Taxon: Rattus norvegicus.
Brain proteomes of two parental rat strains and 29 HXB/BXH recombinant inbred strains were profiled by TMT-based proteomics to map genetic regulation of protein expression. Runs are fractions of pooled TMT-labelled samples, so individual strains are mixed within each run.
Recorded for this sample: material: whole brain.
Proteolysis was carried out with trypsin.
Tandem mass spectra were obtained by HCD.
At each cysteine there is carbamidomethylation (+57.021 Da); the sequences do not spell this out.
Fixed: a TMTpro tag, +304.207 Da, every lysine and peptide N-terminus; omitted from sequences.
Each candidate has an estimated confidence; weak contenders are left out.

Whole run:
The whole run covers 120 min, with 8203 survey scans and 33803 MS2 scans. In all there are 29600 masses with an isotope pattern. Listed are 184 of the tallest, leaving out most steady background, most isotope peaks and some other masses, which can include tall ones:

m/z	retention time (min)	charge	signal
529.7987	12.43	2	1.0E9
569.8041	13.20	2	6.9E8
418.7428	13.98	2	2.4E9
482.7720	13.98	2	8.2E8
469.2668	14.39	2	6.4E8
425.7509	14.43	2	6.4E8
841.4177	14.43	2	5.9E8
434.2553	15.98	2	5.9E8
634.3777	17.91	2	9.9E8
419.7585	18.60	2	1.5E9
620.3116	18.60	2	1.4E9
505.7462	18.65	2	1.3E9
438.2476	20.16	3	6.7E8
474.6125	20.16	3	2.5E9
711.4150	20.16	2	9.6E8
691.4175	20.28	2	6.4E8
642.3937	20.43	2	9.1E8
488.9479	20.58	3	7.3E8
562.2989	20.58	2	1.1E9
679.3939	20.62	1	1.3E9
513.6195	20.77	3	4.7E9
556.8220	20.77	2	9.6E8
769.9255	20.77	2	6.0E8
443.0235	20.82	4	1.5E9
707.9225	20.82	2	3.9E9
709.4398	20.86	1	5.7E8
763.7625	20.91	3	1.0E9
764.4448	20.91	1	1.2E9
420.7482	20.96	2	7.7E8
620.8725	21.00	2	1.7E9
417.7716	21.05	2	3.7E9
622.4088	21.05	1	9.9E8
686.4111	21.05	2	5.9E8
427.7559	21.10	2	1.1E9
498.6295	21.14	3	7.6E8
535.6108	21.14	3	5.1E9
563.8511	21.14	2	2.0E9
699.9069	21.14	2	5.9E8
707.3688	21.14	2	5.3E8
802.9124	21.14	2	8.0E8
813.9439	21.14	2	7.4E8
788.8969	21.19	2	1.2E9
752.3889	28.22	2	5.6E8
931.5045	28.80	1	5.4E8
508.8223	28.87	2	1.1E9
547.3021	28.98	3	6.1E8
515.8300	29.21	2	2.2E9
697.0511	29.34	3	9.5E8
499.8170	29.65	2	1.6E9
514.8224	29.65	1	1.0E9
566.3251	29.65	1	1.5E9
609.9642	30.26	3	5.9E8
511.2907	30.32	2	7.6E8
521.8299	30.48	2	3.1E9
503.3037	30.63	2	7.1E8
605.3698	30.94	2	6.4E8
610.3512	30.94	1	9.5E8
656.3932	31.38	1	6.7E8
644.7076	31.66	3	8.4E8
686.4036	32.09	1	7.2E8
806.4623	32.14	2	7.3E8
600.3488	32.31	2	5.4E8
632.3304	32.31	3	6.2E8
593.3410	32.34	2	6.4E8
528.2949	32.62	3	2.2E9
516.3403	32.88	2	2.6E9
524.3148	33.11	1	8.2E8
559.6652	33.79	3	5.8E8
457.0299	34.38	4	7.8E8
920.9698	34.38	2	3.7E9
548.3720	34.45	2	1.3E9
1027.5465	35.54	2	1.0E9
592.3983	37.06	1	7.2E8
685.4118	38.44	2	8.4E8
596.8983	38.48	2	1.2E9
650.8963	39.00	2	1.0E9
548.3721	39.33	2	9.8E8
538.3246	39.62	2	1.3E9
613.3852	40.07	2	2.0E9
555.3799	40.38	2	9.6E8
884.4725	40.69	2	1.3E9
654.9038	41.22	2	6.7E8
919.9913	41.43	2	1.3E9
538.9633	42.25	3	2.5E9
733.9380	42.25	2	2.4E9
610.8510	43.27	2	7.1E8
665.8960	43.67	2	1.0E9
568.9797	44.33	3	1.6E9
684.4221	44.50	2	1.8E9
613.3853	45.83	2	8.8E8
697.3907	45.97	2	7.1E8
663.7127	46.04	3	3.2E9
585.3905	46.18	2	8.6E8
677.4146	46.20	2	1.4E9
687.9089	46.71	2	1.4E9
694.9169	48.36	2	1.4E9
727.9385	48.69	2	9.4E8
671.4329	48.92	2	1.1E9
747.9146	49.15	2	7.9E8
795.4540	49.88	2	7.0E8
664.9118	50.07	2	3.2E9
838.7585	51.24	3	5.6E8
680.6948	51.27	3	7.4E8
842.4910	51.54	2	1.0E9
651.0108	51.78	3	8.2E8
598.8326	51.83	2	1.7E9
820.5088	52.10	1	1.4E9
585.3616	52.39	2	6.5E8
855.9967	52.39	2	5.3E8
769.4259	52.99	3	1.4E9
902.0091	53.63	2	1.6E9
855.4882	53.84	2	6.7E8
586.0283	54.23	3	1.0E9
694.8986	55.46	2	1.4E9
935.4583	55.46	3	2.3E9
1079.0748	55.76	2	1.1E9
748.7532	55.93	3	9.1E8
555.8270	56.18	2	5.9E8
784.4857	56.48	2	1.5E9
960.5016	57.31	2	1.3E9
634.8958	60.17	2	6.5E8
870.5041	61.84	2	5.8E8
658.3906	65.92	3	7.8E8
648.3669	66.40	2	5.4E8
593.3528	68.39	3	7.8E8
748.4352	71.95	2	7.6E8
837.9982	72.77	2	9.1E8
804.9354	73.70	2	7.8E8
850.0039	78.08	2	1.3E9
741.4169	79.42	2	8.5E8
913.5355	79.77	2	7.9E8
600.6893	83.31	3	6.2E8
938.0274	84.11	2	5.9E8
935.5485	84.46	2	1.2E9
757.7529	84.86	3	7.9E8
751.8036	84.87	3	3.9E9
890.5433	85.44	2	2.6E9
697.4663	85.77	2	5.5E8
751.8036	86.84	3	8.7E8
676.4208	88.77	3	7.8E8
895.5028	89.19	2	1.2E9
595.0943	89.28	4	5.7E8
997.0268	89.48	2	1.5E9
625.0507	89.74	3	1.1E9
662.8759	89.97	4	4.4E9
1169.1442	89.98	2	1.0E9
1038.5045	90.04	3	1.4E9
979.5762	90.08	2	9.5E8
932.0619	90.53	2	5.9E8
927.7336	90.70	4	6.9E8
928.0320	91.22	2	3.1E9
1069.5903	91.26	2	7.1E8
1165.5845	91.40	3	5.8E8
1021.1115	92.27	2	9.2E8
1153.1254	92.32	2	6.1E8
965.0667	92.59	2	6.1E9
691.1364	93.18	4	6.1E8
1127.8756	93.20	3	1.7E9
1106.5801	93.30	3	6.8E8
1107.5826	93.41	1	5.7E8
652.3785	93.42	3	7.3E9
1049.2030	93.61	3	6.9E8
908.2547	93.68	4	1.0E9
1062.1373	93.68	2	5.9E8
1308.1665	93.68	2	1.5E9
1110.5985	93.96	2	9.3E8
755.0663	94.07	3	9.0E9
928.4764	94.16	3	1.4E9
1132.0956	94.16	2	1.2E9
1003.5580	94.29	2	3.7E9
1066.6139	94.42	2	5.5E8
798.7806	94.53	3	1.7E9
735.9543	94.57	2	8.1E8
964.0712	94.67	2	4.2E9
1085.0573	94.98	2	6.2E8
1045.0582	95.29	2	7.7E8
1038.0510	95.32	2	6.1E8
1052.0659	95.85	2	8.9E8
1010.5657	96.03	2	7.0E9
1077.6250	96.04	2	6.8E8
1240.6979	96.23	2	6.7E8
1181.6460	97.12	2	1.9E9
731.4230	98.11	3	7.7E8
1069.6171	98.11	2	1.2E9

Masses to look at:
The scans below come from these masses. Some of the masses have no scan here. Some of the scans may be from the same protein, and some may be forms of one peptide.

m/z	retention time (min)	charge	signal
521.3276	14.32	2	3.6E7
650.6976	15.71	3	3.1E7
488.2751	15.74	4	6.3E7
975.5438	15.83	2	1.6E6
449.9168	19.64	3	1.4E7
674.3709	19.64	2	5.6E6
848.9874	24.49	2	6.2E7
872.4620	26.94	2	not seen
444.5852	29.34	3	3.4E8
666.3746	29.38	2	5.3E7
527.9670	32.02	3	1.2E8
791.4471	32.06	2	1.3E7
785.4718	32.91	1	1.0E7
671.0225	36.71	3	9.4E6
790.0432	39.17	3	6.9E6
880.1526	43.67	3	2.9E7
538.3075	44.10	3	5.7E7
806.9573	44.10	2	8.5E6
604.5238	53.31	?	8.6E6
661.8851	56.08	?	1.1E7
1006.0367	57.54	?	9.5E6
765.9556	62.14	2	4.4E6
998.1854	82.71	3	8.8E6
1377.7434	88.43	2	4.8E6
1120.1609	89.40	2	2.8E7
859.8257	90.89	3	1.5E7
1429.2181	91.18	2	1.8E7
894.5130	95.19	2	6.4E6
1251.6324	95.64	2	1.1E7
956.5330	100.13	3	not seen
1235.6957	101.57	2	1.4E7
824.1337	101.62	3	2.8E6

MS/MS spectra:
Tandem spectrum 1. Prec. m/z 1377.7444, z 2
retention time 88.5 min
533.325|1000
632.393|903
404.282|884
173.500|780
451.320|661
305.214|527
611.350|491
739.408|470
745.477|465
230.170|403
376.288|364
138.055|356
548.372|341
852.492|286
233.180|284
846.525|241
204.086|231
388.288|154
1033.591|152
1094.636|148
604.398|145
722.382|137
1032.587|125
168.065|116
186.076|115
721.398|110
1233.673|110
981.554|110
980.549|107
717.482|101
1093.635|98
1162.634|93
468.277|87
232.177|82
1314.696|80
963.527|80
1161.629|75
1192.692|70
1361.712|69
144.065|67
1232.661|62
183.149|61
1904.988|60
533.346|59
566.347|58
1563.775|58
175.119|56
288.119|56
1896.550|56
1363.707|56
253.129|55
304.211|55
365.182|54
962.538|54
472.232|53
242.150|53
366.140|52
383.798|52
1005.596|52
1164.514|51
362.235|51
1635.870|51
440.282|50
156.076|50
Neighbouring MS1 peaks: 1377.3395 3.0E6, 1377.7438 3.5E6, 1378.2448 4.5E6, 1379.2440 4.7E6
First choice: VEVITGEEAESNVLQIQCK
Confidence in the match: 99%
Source protein: Ran-binding protein 3 (Ranbp3, A0A8I5ZVI9)
Matched peaks: LQ internal (242.150), TGE internal (288.119), tag ion (305.214), a1 (376.288), b1 (404.282), y1 (451.320), b2 (533.325), a3 (604.398), y2 (611.350), b3 (632.393), a4 (717.482), y3-H2O (721.398), y3-NH3 (722.382), y3 (739.408), b4 (745.477), b5 (846.525), y4 (852.492), y5-NH3 (963.527), y5 (980.549), y5 13C (981.554), b7 (1032.587), b7 13C (1033.591), y6 (1093.635), b8 (1161.629), b8 13C (1162.634), b9 (1232.661), b10 (1361.712)

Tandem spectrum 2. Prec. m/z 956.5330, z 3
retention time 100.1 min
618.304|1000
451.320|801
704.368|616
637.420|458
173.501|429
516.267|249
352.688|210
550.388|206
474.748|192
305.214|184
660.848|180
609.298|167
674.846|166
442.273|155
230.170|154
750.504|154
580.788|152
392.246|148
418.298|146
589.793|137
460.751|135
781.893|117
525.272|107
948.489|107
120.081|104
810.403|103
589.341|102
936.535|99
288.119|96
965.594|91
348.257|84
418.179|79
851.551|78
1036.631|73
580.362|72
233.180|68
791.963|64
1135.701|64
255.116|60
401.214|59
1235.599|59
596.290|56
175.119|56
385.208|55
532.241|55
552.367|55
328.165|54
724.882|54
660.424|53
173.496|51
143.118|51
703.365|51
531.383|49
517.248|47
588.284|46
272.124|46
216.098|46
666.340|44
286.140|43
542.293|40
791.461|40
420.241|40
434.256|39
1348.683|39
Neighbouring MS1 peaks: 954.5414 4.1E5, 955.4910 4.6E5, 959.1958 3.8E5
First choice: HFDPFTEGIVDGIVANTLSVK
Confidence in the match: 99%
Source protein: 1-phosphatidylinositol 4,5-bisphosphate phosphodiesterase beta-1 (Plcb1, P10687)
Matched peaks: imm(F) (120.081), NT internal (216.098), VDG internal (272.124), DGI internal (286.140), TEG internal (288.119), tag ion (305.214), b3 2+ (352.688), GIVD internal (385.208), b4 2+ (401.214), b1 (442.273), y1 (451.320), b5 2+ (474.748), b6-H2O 2+ (516.267), b6 2+ (525.272), PFTEG internal (532.241), y2 (550.388), b7-H2O 2+ (580.788), b2 (589.341), b7 2+ (589.793), b8-H2O 2+ (609.298), b8 2+ (618.304), y3 (637.420), b9 2+ (674.846), b3 (704.368), y4 (750.504), b11 2+ (781.893), b12 2+ (810.403), y5 (851.551), b5 (948.489), y6 (965.594), y7 (1036.631), y8 (1135.701), b8 (1235.599), b9 (1348.683)

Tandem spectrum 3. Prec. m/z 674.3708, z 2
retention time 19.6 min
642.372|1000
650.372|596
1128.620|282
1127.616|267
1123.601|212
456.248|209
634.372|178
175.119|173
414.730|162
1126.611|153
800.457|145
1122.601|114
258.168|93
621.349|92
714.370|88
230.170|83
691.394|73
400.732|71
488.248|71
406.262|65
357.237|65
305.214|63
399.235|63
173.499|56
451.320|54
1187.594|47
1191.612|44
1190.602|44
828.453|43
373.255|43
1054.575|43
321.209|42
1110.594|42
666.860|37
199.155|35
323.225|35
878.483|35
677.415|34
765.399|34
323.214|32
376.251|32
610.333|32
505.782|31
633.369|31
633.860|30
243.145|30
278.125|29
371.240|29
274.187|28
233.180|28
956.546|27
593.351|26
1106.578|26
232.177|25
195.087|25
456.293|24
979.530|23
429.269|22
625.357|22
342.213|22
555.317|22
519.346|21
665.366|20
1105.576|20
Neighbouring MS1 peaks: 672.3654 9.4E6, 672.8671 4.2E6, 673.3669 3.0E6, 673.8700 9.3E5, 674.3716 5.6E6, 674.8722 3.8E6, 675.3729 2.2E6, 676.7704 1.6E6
First choice: TLDGHM[Oxidation]VVR
Confidence in the match: 99%
Source protein: Neural cell adhesion molecule 1 (Ncam1, P13596)
Matched peaks: y1 (175.119), y2 (274.187), tag ion (305.214), y3 (373.255), b1 (406.262), b5 2+ (414.730), y4-CH4SO (456.293), b6 2+ (488.248), b2 (519.346), y5-CH4SO (593.351), b3 (634.372), p-CH4SO 2+ (642.372), y6-CH4SO (650.372), p-H2O 2+ (665.366), b4 (691.394), y6 (714.370), y7-CH4SO (765.399), a5 (800.457), b5 (828.453), y8-CH4SO (878.483)

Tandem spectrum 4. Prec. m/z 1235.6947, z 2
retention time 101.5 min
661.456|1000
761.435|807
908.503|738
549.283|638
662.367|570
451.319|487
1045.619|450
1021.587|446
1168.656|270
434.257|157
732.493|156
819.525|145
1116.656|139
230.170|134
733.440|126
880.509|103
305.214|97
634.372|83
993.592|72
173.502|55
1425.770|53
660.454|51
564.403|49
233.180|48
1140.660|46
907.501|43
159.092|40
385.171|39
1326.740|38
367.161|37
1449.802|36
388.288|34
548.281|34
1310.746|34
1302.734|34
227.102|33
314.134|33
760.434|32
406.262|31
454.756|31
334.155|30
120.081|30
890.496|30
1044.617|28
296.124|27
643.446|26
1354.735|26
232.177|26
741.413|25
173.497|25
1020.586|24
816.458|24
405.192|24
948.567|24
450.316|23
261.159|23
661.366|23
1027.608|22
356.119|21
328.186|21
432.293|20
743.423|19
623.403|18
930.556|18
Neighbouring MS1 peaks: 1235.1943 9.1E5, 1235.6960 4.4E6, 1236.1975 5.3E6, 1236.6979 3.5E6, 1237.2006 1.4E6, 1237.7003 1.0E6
First choice: EDLVFIFWAPESAPLK
Confidence in the match: 99%
Source protein: Cofilin-1 (Cfl1, P45592)
Matched peaks: imm(F) (120.081), imm(W) (159.092), PE internal (227.102), FI internal (261.159), PES-H2O internal (296.124), tag ion (305.214), PES internal (314.134), DLV internal (328.186), FW internal (334.155), APES internal (385.171), FWA internal (405.192), a1 (406.262), b1 (434.257), y1 (451.319), b2 (549.283), y2 (564.403), a3 (634.372), y3-H2O (643.446), y3 (661.456), b3 (662.367), y4 (732.493), a4 (733.440), b4-H2O (743.423), b4 (761.435), y5 (819.525), a5 (880.509), b5-H2O (890.496), b5 (908.503), y6-H2O (930.556), y6 (948.567), a6 (993.592), b6 (1021.587), y7-H2O (1027.608), y7 (1045.619), y8 (1116.656), a7 (1140.660), b7 (1168.656), y9 (1302.734), a8 (1326.740), b8 (1354.735), b9 (1425.770), y10 (1449.802)

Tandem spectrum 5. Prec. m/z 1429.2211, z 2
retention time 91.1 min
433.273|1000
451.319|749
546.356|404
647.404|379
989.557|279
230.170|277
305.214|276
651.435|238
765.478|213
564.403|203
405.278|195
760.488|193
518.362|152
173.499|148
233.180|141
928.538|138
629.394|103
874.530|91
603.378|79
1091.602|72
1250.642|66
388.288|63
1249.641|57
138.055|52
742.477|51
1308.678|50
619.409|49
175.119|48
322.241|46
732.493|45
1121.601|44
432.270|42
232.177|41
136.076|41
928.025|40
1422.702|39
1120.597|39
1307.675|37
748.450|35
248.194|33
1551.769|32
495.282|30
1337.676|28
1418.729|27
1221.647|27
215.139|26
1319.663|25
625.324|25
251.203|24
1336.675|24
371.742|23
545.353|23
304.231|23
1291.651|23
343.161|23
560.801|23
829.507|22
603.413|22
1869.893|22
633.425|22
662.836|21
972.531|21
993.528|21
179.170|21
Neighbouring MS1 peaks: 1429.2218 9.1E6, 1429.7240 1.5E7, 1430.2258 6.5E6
First choice: QITLNDMESVDSEYYNSLK
Confidence in the match: 99%
Source protein: HECT-type E3 ubiquitin transferase (Nedd4l, A0A0G2JUY1)
Matched peaks: imm(Y) (136.076), IT internal (215.139), tag ion (305.214), LND internal (343.161), a1 (405.278), b1 (433.273), y1 (451.319), a2 (518.362), b2 (546.356), y2 (564.403), a3 (619.409), b3-H2O (629.394), y3-H2O (633.425), b3 (647.404), y3 (651.435), a4 (732.493), b4-H2O (742.477), y4-NH3 (748.450), b4 (760.488), y4 (765.478), b5 (874.530), y5 (928.538), b6-NH3 (972.531), b6 (989.557), y6 (1091.602), b7 (1120.597), b7 13C (1121.601), a8 (1221.647), b8 (1249.641), b8 13C (1250.642), y8 (1307.675), a9 (1308.678), b9 (1336.675), b9 13C (1337.676), y9 (1422.702)

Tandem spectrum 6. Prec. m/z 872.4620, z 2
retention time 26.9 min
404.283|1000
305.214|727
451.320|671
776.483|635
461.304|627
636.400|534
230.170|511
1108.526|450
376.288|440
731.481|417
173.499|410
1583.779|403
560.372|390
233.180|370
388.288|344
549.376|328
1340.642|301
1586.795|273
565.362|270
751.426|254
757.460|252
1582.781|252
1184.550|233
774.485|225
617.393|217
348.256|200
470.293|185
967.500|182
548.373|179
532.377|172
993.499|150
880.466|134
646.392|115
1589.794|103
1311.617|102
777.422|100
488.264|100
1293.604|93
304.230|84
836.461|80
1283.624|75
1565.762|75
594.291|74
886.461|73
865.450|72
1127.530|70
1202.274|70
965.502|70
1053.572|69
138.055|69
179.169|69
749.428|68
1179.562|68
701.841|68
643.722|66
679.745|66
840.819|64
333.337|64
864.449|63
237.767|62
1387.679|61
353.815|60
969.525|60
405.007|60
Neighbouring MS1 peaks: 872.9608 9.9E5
First choice: VGVGCSEDANK
Confidence in the match: 99%
Source protein: Exonuclease 3'-5' domain-containing protein 2 (Exd2, B2GUW4)
Matched peaks: tag ion (305.214), a1 (376.288), b1 (404.283), y1 (451.320), b2 (461.304), a3 (532.377), b3 (560.372), y2 (565.362), b4 (617.393), y3 (636.400), a5 (749.428), y4 (751.426), b5 (777.422), a6 (836.461), b6 (864.449), y5 (880.466), a7 (965.502), y6 (967.500), b7 (993.499), b8 (1108.526), y7 (1127.530), b9 (1179.562), y8 (1184.550), y9 (1283.624), b10 (1293.604), y10 (1340.642)

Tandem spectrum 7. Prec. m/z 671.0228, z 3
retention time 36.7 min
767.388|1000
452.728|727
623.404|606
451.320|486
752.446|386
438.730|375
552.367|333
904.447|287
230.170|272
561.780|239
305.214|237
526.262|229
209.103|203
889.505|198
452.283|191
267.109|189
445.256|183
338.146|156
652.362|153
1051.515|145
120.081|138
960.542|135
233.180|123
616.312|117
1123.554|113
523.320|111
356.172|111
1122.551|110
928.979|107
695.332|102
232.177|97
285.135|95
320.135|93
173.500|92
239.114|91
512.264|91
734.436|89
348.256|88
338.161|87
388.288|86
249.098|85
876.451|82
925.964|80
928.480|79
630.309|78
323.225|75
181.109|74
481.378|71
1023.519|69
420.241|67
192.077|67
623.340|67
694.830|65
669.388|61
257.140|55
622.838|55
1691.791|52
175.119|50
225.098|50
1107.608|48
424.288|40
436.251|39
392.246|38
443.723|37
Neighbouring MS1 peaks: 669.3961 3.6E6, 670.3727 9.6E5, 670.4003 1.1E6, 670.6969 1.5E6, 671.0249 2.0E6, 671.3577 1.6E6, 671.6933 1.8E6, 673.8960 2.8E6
First choice: FAEDHFAHEATK
Confidence in the match: 99%
Source protein: Spectrin alpha chain, erythrocytic 1 (Spta1, D4A678)
Matched peaks: imm(F) (120.081), AH-CO internal (181.109), AH internal (209.103), HE-CO internal (239.114), HE-H2O internal (249.098), HF-CO internal (257.140), HE internal (267.109), HF internal (285.135), tag ion (305.214), AHE-H2O internal (320.135), AHE internal (338.146), HFA internal (356.172), a1 (424.288), y5-H2O 2+ (436.251), b5-H2O 2+ (443.723), y5 2+ (445.256), y1 (451.320), b1 (452.283), b5 2+ (452.728), b2 (523.320), b6 2+ (526.262), y2 (552.367), b7 2+ (561.780), y8 2+ (622.838), y8 2+ 13C (623.340), y3 (623.404), b8 2+ (630.309), b3 (652.362), b9 2+ (694.830), b9 2+ 13C (695.332), y4-H2O (734.436), y4 (752.446), b4 (767.388), a5 (876.451), y5 (889.505), b5 (904.447), y6 (960.542), a6 (1023.519), b6 (1051.515), y7 (1107.608), b7 (1122.551), b7 13C (1123.554)

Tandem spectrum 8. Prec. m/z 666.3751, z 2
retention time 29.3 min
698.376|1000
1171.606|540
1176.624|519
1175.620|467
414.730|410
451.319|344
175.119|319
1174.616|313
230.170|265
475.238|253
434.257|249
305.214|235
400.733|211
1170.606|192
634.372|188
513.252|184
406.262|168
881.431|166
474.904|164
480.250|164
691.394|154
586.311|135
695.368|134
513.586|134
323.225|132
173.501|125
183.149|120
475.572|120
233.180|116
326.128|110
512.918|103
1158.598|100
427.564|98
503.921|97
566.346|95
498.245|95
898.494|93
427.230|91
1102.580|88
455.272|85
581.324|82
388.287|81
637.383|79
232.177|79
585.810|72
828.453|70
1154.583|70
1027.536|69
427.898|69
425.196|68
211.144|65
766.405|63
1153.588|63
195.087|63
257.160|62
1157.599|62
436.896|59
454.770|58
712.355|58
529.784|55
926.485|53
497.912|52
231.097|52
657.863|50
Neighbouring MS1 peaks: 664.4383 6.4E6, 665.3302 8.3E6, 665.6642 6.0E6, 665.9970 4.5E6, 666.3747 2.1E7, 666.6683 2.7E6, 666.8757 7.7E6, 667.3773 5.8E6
Relative to scan 3, the neutral mass is about 15.99 Da lighter. Recurring here: that scan's b1, b3, b4, b5, b5 2+ and y1. Moved by the same mass, divided by the ion's charge: that scan's b6 2+ to 480.250, y6 to 698.376.
First choice: TLDGHMVVR
Confidence in the match: 99%
Source protein: Neural cell adhesion molecule 1 (Ncam1, P13596)
Matched peaks: y1 (175.119), y2-NH3 (257.160), tag ion (305.214), GHM internal (326.128), b1 (406.262), b5 2+ (414.730), GHMV internal (425.196), b6 2+ (480.250), b7 2+ (529.784), b3 (634.372), p-NH3 2+ (657.863), b4 (691.394), y6 (698.376), b5 (828.453), y8 (926.485)

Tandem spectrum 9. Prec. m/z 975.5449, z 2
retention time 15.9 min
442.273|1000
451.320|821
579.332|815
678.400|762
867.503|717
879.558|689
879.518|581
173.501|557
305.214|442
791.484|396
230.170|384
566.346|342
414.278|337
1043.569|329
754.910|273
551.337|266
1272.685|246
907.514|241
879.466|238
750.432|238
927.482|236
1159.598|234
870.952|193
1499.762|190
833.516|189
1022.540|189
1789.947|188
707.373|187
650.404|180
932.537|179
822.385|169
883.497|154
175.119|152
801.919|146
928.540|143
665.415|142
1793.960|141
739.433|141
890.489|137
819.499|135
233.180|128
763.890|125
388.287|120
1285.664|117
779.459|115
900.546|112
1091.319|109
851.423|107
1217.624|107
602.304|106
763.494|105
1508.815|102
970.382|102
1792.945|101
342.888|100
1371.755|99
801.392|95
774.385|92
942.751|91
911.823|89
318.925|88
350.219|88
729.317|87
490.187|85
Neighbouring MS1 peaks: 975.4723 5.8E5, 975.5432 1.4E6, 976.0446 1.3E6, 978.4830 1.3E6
First choice: HHVLHDQNVDK
Confidence in the match: 99%
Source protein: 2-oxoglutarate dehydrogenase complex component E1 (Ogdh, Q5XI78)
Matched peaks: tag ion (305.214), HVL internal (350.219), a1 (414.278), b1 (442.273), y1 (451.320), a2 (551.337), y2 (566.346), b2 (579.332), a3 (650.404), y3 (665.415), b3 (678.400), y10 2+ (754.910), a4 (763.494), y4 (779.459), b4 (791.484), y5-NH3 (890.489), a5 (900.546), y5 (907.514), b5 (928.540), y6 (1022.540), b6 (1043.569), y7 (1159.598), y8 (1272.685), b8 (1285.664), y9 (1371.755), b10 (1499.762), y10 (1508.815)

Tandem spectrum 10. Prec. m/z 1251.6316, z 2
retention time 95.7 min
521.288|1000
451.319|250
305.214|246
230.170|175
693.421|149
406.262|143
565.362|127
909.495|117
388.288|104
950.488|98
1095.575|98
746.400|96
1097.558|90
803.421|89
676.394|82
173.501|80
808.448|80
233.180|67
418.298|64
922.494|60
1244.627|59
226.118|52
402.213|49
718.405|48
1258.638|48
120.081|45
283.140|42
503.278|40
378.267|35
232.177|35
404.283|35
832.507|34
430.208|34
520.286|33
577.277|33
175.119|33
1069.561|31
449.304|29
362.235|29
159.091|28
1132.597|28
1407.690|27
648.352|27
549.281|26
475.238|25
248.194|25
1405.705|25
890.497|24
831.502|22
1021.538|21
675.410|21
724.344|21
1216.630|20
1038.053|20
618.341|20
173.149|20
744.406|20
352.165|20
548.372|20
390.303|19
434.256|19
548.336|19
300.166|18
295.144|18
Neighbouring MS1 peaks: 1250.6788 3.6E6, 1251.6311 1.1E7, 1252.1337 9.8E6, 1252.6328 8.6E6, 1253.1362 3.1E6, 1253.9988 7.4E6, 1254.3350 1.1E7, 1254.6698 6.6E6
First choice: TDPQGFFFYWTDQNK
Confidence in the match: 99%
Source protein: 1-phosphatidylinositol 4,5-bisphosphate phosphodiesterase beta-1 (Plcb1, P10687)
Matched peaks: imm(F) (120.081), imm(W) (159.091), PQ internal (226.118), PQG internal (283.140), FF internal (295.144), tag ion (305.214), GFF internal (352.165), a1 (378.267), b1 (406.262), PQGF internal (430.208), y1 (451.319), b2-H2O (503.278), b2 (521.288), y2-NH3 (548.336), y2 (565.362), PQGFF internal (577.277), b3 (618.341), y3-H2O (675.410), y3-NH3 (676.394), y3 (693.421), a4 (718.405), PQGFFF internal (724.344), b4 (746.400), b5 (803.421), y4 (808.448), y5 (909.495), a6 (922.494), b6 (950.488), a7 (1069.561), y6 (1095.575), b7 (1097.558), a8 (1216.630), b8 (1244.627), y7 (1258.638), y8 (1405.705), b9 (1407.690)

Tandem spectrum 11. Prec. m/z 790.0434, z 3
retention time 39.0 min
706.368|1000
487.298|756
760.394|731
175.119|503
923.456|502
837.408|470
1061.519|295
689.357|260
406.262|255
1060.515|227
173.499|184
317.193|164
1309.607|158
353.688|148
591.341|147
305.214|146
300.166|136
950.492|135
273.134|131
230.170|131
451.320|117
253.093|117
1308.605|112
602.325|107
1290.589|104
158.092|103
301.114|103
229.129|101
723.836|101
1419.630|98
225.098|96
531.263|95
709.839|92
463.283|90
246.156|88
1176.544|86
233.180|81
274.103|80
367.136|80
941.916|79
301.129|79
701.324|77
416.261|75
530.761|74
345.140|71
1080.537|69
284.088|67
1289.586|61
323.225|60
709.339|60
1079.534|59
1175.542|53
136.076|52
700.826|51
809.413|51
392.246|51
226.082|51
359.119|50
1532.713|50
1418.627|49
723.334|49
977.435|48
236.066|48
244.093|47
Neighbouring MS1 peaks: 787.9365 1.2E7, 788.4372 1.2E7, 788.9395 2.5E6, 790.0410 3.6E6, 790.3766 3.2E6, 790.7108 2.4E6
First choice: TGQDMIENDHYASDAVAAR
Confidence in the match: 99%
Source protein: Spectrin alpha chain, erythrocytic 1 (Spta1, D4A678)
Matched peaks: imm(Y) (136.076), y1-NH3 (158.092), y1 (175.119), DH-CO internal (225.098), y2-NH3 (229.129), QD internal (244.093), y2 (246.156), DH internal (253.093), HY-CO internal (273.134), ASD internal (274.103), y3-NH3 (300.166), GQD internal (301.114), HY internal (301.129), tag ion (305.214), y3 (317.193), ASDA internal (345.140), END internal (359.119), NDH internal (367.136), b1 (406.262), y4 (416.261), b2 (463.283), y5 (487.298), y10 2+ (530.761), y10 2+ 13C (531.263), b3 (591.341), y6 (602.325), y7 (689.357), b4 (706.368), b10 2+ (723.334), y8 (760.394), a5 (809.413), b5 (837.408), y9 (923.456), b6 (950.492), y10 (1060.515), b7-H2O (1061.519), b7 (1079.534), b7 13C (1080.537), y11 (1175.542), b8-NH3 (1176.544), y12 (1289.586), b9-H2O (1290.589), b9 (1308.605), b9 13C (1309.607), y13 (1418.627)

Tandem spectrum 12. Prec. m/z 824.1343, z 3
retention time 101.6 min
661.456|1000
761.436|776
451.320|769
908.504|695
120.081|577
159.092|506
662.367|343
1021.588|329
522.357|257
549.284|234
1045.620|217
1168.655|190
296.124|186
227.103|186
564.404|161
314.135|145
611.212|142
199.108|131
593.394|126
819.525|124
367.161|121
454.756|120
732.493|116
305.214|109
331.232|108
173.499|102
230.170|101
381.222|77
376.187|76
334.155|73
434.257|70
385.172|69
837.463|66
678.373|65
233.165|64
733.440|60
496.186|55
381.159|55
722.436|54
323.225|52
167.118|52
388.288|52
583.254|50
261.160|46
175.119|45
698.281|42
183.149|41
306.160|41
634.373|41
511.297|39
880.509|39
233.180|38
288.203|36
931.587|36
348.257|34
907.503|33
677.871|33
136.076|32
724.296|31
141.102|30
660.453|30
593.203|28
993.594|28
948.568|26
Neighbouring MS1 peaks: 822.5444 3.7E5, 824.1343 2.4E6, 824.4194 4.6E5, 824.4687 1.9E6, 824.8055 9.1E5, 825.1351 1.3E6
The same neutral mass as scan 4, at another charge and at about the same time. The peaks in common include that scan's b7, y1, y2, y3, y4, y5, y6 and y7.
First choice: EDLVFIFWAPESAPLK
Confidence in the match: 99%
Source protein: Cofilin-1 (Cfl1, P45592)
Matched peaks: imm(F) (120.081), imm(W) (159.092), PE-CO internal (199.108), PE internal (227.103), FI-CO internal (233.165), FI internal (261.160), PES-H2O internal (296.124), tag ion (305.214), FW-CO internal (306.160), PES internal (314.135), y3 2+ (331.232), FW internal (334.155), APES internal (385.172), b1 (434.257), y1 (451.320), b2 (549.284), y2 (564.404), a3 (634.373), y3 (661.456), b3 (662.367), y4 (732.493), a4 (733.440), b4 (761.436), y5 (819.525), a5 (880.509), b5 (908.504), y6 (948.568), a6 (993.594), b6 (1021.588), y7 (1045.620), b7 (1168.655)

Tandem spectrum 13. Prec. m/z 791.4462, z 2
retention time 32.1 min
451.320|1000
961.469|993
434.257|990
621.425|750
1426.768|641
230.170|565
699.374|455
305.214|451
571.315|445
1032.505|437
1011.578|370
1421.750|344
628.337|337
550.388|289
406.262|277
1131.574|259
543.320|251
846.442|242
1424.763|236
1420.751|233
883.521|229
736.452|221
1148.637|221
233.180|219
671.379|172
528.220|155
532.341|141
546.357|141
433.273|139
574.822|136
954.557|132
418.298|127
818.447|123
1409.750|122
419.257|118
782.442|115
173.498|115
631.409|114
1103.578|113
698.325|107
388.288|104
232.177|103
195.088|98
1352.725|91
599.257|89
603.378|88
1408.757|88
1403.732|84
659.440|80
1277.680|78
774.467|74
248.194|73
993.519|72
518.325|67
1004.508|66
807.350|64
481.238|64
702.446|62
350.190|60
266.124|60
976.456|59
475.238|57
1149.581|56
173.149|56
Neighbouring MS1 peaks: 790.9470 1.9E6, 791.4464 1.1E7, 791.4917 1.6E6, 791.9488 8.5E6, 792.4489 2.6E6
First choice: EHGAFDAVK
Confidence in the match: 99%
Source protein: C-1-tetrahydrofolate synthase, cytoplasmic (Mthfd1, P27653)
Matched peaks: HG internal (195.088), HGA internal (266.124), tag ion (305.214), b4 2+ (350.190), a1 (406.262), b1 (434.257), y1 (451.320), b6 2+ (481.238), a2 (543.320), y2 (550.388), b2 (571.315), y8 2+ (574.822), y3 (621.425), b3 (628.337), a4 (671.379), b4 (699.374), y4 (736.452), p-H2O 2+ (782.442), a5 (818.447), b5 (846.442), y5 (883.521), y6 (954.557), b6 (961.469), a7 (1004.508), y7 (1011.578), b7 (1032.505), a8 (1103.578), b8 (1131.574), y8 (1148.637)

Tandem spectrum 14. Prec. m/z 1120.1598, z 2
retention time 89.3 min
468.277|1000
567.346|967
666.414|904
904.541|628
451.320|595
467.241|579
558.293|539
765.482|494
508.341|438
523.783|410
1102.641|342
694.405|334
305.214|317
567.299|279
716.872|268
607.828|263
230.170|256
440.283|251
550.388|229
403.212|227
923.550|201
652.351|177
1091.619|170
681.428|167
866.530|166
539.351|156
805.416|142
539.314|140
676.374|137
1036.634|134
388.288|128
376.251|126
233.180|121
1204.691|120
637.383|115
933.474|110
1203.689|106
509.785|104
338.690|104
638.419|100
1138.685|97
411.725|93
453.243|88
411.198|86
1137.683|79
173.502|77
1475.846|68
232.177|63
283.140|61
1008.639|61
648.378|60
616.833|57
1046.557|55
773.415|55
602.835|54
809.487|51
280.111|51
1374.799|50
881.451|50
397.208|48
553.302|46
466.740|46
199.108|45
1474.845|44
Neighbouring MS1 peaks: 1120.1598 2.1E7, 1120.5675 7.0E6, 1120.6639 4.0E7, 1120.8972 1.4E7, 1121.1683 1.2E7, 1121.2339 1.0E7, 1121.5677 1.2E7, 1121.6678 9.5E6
First choice: YVVVTGITPTPLGEGK
Confidence in the match: 99%
Source protein: C-1-tetrahydrofolate synthase, cytoplasmic (Mthfd1, P27653)
Matched peaks: TP internal (199.108), tag ion (305.214), TPTP internal (397.208), a1 (440.283), y1 (451.320), b1 (468.277), y2 (508.341), a2 (539.351), b2 (567.346), y3 (637.383), a3 (638.419), b3 (666.414), y4 (694.405), b4 (765.482), b5 (866.530), y6 (904.541), b6 (923.550), a7 (1008.639), b7 (1036.634), y8 (1102.641), b8 (1137.683), b8 13C (1138.685), y9 (1203.689), y9 13C (1204.691), y12 (1474.845), y12 13C (1475.846)

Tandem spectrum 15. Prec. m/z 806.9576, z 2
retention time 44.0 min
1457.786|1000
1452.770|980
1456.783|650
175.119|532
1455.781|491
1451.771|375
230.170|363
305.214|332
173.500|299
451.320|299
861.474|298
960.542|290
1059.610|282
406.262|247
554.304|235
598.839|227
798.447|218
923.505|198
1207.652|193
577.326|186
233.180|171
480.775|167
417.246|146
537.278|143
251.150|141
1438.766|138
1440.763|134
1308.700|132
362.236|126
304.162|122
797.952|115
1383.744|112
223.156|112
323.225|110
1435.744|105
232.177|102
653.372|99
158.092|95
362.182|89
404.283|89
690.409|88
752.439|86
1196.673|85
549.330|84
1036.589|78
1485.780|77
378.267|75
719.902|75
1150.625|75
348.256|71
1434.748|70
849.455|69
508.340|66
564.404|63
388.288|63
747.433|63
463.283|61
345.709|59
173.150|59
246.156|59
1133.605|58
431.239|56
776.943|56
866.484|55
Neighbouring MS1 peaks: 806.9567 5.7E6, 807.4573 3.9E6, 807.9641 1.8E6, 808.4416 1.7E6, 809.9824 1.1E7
First choice: TGNLGNVVHIER
Confidence in the match: 99%
Source protein: Ribosomal protein L22 like 1 (Rpl22l1, A6IHJ4)
Matched peaks: y1-NH3 (158.092), y1 (175.119), y2 (304.162), tag ion (305.214), a1 (378.267), b1 (406.262), y3 (417.246), b2 (463.283), y4-NH3 (537.278), a3 (549.330), y4 (554.304), b3 (577.326), b9 2+ (598.839), y5 (653.372), b4 (690.409), b11 2+ (719.902), b5 (747.433), y6 (752.439), p-H2O 2+ (797.952), p-NH3 2+ (798.447), y7-NH3 (849.455), b6 (861.474), y7 (866.484), y8 (923.505), b7 (960.542), y9 (1036.589), b8 (1059.610), y10-NH3 (1133.605), y10 (1150.625), b9 (1196.673), y11 (1207.652)

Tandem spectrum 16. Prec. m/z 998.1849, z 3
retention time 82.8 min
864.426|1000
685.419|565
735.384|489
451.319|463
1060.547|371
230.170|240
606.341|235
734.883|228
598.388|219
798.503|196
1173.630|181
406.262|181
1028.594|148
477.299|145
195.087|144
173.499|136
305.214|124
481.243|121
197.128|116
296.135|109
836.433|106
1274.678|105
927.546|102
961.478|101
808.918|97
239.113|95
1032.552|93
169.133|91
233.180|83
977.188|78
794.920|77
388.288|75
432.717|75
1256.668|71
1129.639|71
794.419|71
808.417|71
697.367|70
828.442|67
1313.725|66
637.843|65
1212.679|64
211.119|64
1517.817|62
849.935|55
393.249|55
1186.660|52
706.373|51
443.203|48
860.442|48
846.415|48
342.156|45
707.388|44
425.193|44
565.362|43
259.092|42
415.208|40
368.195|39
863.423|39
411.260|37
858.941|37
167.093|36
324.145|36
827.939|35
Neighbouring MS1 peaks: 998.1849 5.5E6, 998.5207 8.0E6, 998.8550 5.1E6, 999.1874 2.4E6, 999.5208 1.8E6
First choice: TAEEEPVITHGFTM[Oxidation]TTEISFK
Confidence in the match: 99%
Source protein: 1-phosphatidylinositol 4,5-bisphosphate phosphodiesterase beta-1 (Plcb1, P10687)
Matched peaks: HG-CO internal (167.093), PV-CO internal (169.133), HG internal (195.087), PV internal (197.128), TH-CO internal (211.119), TH internal (239.113), EE internal (259.092), THG internal (296.135), tag ion (305.214), HGF internal (342.156), b1 (406.262), PVIT internal (411.260), THGF internal (443.203), y1 (451.319), b2 (477.299), y2 (598.388), b3 (606.341), y3 (685.419), b10-H2O 2+ (697.367), b10 2+ (706.373), a4 (707.388), b11 2+ (734.883), b4 (735.384), y4 (798.503), b12 2+ (808.417), b12 2+ 13C (808.918), a5 (836.433), b5-H2O (846.415), b13-H2O 2+ (849.935), b13 2+ (858.941), b5 (864.426), y5 (927.546), b6 (961.478), y6 (1028.594), a7 (1032.552), b7 (1060.547), y7 (1129.639), b8 (1173.630), y8-CH4SO (1212.679), b9-H2O (1256.668), b9 (1274.678), y9-CH4SO (1313.725), y11-CH4SO (1517.817)

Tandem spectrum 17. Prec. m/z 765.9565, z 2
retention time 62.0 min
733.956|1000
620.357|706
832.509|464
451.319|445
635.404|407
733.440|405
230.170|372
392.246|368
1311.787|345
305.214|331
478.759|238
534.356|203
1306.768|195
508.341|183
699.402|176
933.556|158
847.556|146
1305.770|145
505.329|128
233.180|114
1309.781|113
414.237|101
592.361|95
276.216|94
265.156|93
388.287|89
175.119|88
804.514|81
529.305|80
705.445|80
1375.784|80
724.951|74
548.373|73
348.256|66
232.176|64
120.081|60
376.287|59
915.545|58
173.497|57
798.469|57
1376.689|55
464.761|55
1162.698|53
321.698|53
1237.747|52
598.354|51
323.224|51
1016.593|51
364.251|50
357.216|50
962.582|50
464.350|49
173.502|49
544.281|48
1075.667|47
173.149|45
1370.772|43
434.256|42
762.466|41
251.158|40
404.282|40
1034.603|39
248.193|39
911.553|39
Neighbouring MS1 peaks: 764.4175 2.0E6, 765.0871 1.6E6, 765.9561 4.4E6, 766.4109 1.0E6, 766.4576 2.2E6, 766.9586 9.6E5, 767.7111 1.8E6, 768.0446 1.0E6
First choice: SLDLVTM[Oxidation]K
Confidence in the match: 99%
Source protein: Septin (Septin6, A0A8I6AA08) (or a close relative)
Matched peaks: tag ion (305.214), a1 (364.251), b1 (392.246), y1 (451.319), b2 (505.329), y2-CH4SO (534.356), a3 (592.361), y2 (598.354), b3 (620.357), y3-CH4SO (635.404), y3 (699.402), a4 (705.445), b4 (733.440), p-CH4SO 2+ (733.956), y4 (798.469), a5 (804.514), b5 (832.509), y5-CH4SO (847.556), y5 (911.553), b6-H2O (915.545), b6 (933.556), y6-CH4SO (962.582), b7-CH4SO (1016.593), y7-CH4SO (1075.667)

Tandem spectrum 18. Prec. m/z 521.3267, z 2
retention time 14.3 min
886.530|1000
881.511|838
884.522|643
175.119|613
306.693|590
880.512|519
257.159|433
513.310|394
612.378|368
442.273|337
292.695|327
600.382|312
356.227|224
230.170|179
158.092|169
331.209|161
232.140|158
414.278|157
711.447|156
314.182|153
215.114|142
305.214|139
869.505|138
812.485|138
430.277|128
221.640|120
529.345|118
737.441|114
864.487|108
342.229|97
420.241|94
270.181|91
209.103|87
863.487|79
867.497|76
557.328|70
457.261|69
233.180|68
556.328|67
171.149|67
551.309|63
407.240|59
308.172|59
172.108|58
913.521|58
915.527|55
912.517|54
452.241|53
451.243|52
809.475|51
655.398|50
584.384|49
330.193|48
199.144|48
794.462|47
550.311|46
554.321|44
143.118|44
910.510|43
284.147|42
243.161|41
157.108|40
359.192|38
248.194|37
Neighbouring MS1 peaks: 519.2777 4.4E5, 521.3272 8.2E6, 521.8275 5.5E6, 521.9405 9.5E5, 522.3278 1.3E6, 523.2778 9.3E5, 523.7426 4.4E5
First choice: HAVVVGR
Confidence in the match: 99%
Source protein: C-1-tetrahydrofolate synthase, cytoplasmic (Mthfd1, P27653)
Matched peaks: y1-H2O (157.108), y1-NH3 (158.092), y1 (175.119), y2-NH3 (215.114), y2 (232.140), AVV internal (270.181), tag ion (305.214), y3-NH3 (314.182), y3 (331.209), b4 2+ (356.227), a1 (414.278), y4 (430.277), b1 (442.273), b2 (513.310), y5 (529.345), a3 (584.384), y6 (600.382), b3 (612.378), b4 (711.447)

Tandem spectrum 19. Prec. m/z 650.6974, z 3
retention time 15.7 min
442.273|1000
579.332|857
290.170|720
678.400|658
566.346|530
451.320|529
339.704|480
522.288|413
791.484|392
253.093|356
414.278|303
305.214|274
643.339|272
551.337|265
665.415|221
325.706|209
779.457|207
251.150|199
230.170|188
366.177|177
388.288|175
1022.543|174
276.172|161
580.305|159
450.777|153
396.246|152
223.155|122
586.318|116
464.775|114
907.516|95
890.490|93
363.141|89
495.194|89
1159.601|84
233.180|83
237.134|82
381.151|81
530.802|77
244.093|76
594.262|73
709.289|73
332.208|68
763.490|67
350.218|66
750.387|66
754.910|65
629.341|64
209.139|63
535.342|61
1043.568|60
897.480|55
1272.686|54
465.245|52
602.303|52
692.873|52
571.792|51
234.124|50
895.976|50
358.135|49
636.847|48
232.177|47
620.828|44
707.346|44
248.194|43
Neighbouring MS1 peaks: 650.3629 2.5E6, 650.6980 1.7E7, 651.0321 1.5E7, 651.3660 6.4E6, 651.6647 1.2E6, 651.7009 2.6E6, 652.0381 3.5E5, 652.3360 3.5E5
The same neutral mass as scan 9, in a different charge state and at about the same time. Recurring here: that scan's y2, y3, y4, y5, y6, y7, y8 and y10 2+.
First choice: HHVLHDQNVDK
Confidence in the match: 99%
Source protein: 2-oxoglutarate dehydrogenase complex component E1 (Ogdh, Q5XI78)
Matched peaks: HV-CO internal (209.139), LH-CO internal (223.155), HV internal (237.134), DQ internal (244.093), LH internal (251.150), HD internal (253.093), b2 2+ (290.170), tag ion (305.214), b3 2+ (339.704), HVL internal (350.218), DQN internal (358.135), LHD internal (366.177), HDQ internal (381.151), b4 2+ (396.246), a1 (414.278), b1 (442.273), y1 (451.320), b5 2+ (464.775), VLHD internal (465.245), HDQN internal (495.194), b6 2+ (522.288), a2 (551.337), y2 (566.346), y7-NH3 2+ (571.792), b2 (579.332), y7 2+ (580.305), b7 2+ (586.318), y8 2+ (636.847), b8 2+ (643.339), y3 (665.415), b3 (678.400), b9 2+ (692.873), b10 2+ (750.387), y10 2+ (754.910), a4 (763.490), y4 (779.457), b4 (791.484), y5-NH3 (890.490), y5 (907.516), y6 (1022.543), b6 (1043.568), y7 (1159.601), y8 (1272.686)

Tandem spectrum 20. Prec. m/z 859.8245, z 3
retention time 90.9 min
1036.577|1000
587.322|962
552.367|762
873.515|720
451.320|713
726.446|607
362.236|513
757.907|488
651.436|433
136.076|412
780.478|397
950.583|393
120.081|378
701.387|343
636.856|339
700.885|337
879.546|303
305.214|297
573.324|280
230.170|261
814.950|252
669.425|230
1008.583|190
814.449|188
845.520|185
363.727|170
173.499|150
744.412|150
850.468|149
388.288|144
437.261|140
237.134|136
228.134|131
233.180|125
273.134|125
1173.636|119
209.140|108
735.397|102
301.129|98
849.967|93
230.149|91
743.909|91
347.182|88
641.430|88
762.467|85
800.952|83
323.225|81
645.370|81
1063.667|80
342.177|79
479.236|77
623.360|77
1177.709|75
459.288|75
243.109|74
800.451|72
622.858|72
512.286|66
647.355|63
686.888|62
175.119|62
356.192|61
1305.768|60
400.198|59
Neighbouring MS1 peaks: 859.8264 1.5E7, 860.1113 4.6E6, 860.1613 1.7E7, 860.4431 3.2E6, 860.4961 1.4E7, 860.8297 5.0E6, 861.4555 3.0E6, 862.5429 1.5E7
First choice: GPPLGFYHVQNIAVEVTK
Confidence in the match: 99%
Source protein: Kinesin-like protein KIF1A (Kif1a, F1M4A4)
Matched peaks: imm(F) (120.081), imm(Y) (136.076), HV-CO internal (209.140), VQ internal (228.134), HV internal (237.134), QN internal (243.109), YH-CO internal (273.134), YH internal (301.129), tag ion (305.214), VQN internal (342.177), QNI internal (356.192), b1 (362.236), YHV internal (400.198), y1 (451.320), b2 (459.288), HVQN internal (479.236), PPLGF internal (512.286), y2 (552.367), b8 2+ (587.322), b9 2+ (636.856), a4 (641.430), y3 (651.436), b4 (669.425), b10 2+ (700.885), b10 2+ 13C (701.387), b5 (726.446), b11 2+ (757.907), y4-H2O (762.467), y4 (780.478), b12 2+ (814.449), b12 2+ 13C (814.950), a6 (845.520), b13 2+ (849.967), b13 2+ 13C (850.468), b6 (873.515), y5 (879.546), y6 (950.583), a7 (1008.583), b7 (1036.577), y7 (1063.667), b8 (1173.636), y8 (1177.709), y9 (1305.768)

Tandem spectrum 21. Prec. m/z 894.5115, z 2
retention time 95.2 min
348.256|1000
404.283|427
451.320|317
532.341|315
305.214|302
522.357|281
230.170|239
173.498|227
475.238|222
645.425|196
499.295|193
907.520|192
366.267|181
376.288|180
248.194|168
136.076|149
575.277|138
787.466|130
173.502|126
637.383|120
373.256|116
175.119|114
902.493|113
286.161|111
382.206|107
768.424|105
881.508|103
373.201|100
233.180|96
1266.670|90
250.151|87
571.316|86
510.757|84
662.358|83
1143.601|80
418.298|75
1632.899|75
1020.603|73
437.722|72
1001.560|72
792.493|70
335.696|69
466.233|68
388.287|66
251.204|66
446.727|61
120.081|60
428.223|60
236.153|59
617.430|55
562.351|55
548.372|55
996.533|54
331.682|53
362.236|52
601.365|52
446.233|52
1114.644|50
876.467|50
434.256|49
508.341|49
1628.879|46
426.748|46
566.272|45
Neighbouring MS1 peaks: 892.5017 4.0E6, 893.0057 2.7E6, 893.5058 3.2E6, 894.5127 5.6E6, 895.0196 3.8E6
First choice: VQIFDLMDAK
Confidence in the match: 99%
Source protein: Serine/threonine-protein kinase Nek7 (Nek7, D3ZBE5)
Matched peaks: imm(F) (120.081), tag ion (305.214), a1 (376.288), b1 (404.283), y1 (451.320), y2 (522.357), b2 (532.341), a3 (617.430), y3 (637.383), b3 (645.425), y4 (768.424), b4 (792.493), y5 (881.508), b5 (907.520), y6 (996.533), b6 (1020.603), y7 (1143.601), b8 (1266.670)

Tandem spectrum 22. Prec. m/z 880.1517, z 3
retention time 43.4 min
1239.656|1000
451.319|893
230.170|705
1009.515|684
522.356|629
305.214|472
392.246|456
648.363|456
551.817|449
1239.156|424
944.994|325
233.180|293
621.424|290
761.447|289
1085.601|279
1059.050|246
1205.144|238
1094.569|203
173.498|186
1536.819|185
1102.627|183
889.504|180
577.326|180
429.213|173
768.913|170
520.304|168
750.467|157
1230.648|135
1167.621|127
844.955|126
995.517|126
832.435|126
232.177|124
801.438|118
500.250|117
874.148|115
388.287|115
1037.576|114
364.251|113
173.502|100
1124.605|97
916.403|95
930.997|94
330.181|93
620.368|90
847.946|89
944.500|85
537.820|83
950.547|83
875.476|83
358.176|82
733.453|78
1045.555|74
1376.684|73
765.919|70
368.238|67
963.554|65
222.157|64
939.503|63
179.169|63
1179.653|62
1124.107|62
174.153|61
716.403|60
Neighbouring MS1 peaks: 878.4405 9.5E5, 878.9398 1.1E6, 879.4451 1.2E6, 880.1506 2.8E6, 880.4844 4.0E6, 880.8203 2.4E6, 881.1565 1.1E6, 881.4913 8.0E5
First choice: SQGAIQGRPPYAASAEEVAK
Confidence in the match: 99%
Source protein: Family with sequence similarity 120 member A (Fam120a, D4AB03)
Matched peaks: tag ion (305.214), PPY internal (358.176), a1 (364.251), b1 (392.246), PPYA internal (429.213), y1 (451.319), PPYAA internal (500.250), b2 (520.304), y2 (522.356), b8 2+ (551.817), b3 (577.326), a4 (620.368), y3 (621.424), b4 (648.363), a5 (733.453), y4 (750.467), b5 (761.447), b12 2+ (765.919), y12 2+ (768.913), b13 2+ (801.438), b14 2+ (844.955), p-H2O 3+ (874.148), y14 2+ (875.476), b6 (889.504), y15-NH3 2+ (930.997), y15 2+ (939.503), b16 2+ (944.994), y6 (950.547), b17 2+ (1009.515), y7 (1037.576), b18 2+ (1059.050), b8-NH3 (1085.601), b19 2+ (1094.569), b8 (1102.627), y19 2+ (1124.107), y19 2+ 13C (1124.605), y9 (1179.653), y12 (1536.819)

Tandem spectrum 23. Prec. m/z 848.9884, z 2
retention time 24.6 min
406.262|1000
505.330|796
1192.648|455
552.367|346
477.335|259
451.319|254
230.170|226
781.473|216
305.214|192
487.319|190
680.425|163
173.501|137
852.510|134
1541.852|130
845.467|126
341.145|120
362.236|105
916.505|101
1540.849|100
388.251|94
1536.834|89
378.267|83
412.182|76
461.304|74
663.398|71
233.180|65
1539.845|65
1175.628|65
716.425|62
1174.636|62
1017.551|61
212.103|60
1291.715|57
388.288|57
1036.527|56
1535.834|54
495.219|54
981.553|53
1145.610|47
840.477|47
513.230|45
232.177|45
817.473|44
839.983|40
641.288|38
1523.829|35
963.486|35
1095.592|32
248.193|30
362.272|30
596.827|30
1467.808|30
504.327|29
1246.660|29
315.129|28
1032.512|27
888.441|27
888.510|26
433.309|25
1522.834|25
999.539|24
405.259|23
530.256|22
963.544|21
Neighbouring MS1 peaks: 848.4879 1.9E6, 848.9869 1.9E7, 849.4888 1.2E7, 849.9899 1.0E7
First choice: TVPNEATQTK
Confidence in the match: 99%
Source protein: Neural cell adhesion molecule 1 (Ncam1, P13596)
Matched peaks: PN internal (212.103), tag ion (305.214), NEA internal (315.129), PNE internal (341.145), a1 (378.267), b1 (406.262), PNEA internal (412.182), y1-H2O (433.309), y1 (451.319), a2 (477.335), b2-H2O (487.319), b2 (505.330), PNEAT internal (513.230), y2 (552.367), y8 2+ (596.827), PNEATQ internal (641.288), y3-NH3 (663.398), y3 (680.425), b4 (716.425), y4 (781.473), a5 (817.473), p-H2O 2+ (839.983), p-NH3 2+ (840.477), b5 (845.467), y5 (852.510), a6 (888.510), b6 (916.505), y6-H2O (963.544), y6 (981.553), b7-H2O (999.539), b7 (1017.551), y7 (1095.592), b8 (1145.610), y8-H2O (1174.636), y8-NH3 (1175.628), y8 (1192.648), b9 (1246.660), y9 (1291.715)

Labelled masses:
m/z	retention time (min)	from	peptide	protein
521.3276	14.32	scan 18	HAVVVGR	Mthfd1
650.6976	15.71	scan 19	HHVLHDQNVDK	Ogdh
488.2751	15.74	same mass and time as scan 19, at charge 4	HHVLHDQNVDK	Ogdh
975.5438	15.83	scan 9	HHVLHDQNVDK	Ogdh
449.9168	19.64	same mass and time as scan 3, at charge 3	TLDGHM[Oxidation]VVR	Ncam1
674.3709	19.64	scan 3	TLDGHM[Oxidation]VVR	Ncam1
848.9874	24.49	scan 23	TVPNEATQTK	Ncam1
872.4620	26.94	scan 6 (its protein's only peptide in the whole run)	VGVGCSEDANK	Exd2 (rests on one peptide)
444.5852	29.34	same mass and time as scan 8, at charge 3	TLDGHMVVR	Ncam1
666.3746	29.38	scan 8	TLDGHMVVR	Ncam1
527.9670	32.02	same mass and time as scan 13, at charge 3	EHGAFDAVK	Mthfd1
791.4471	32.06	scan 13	EHGAFDAVK	Mthfd1
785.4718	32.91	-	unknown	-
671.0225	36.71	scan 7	FAEDHFAHEATK	Spta1
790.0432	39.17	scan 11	TGQDMIENDHYASDAVAAR	Spta1
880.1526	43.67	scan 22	SQGAIQGRPPYAASAEEVAK	Fam120a
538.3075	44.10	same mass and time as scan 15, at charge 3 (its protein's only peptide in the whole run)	TGNLGNVVHIER	Rpl22l1 (rests on one peptide)
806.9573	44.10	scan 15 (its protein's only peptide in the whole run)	TGNLGNVVHIER	Rpl22l1 (rests on one peptide)
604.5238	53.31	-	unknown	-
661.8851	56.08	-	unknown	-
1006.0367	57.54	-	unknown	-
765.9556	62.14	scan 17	SLDLVTM[Oxidation]K	Septin6 (or a close relative)
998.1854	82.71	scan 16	TAEEEPVITHGFTM[Oxidation]TTEISFK	Plcb1
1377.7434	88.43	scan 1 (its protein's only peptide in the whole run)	VEVITGEEAESNVLQIQCK	Ranbp3 (rests on one peptide)
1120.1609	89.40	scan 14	YVVVTGITPTPLGEGK	Mthfd1
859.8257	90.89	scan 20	GPPLGFYHVQNIAVEVTK	Kif1a
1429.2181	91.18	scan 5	QITLNDMESVDSEYYNSLK	Nedd4l
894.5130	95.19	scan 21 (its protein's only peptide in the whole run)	VQIFDLMDAK	Nek7 (rests on one peptide)
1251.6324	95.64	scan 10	TDPQGFFFYWTDQNK	Plcb1
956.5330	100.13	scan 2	HFDPFTEGIVDGIVANTLSVK	Plcb1
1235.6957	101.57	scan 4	EDLVFIFWAPESAPLK	Cfl1
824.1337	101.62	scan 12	EDLVFIFWAPESAPLK	Cfl1

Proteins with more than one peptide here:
- Scans 2, 10 and 16: 3 peptides of 1-phosphatidylinositol 4,5-bisphosphate phosphodiesterase beta-1 (Plcb1, P10687). These scans cover residues 45-59, 369-389 and 661-681 of its 1216 residues.
- Scans 3, 8 and 23: 2 peptides of Neural cell adhesion molecule 1 (Ncam1, P13596). These scans cover residues 365-373 and 843-852 of its 858 residues.
- Scans 7 and 11: 2 peptides of Spectrin alpha chain, erythrocytic 1 (Spta1, D4A678). These scans cover residues 117-128 and 641-659 of its 2415 residues.
- Scans 13, 14 and 18: 3 peptides of C-1-tetrahydrofolate synthase, cytoplasmic (Mthfd1, P27653). These scans cover residues 167-173, 371-386 and 776-784 of its 935 residues.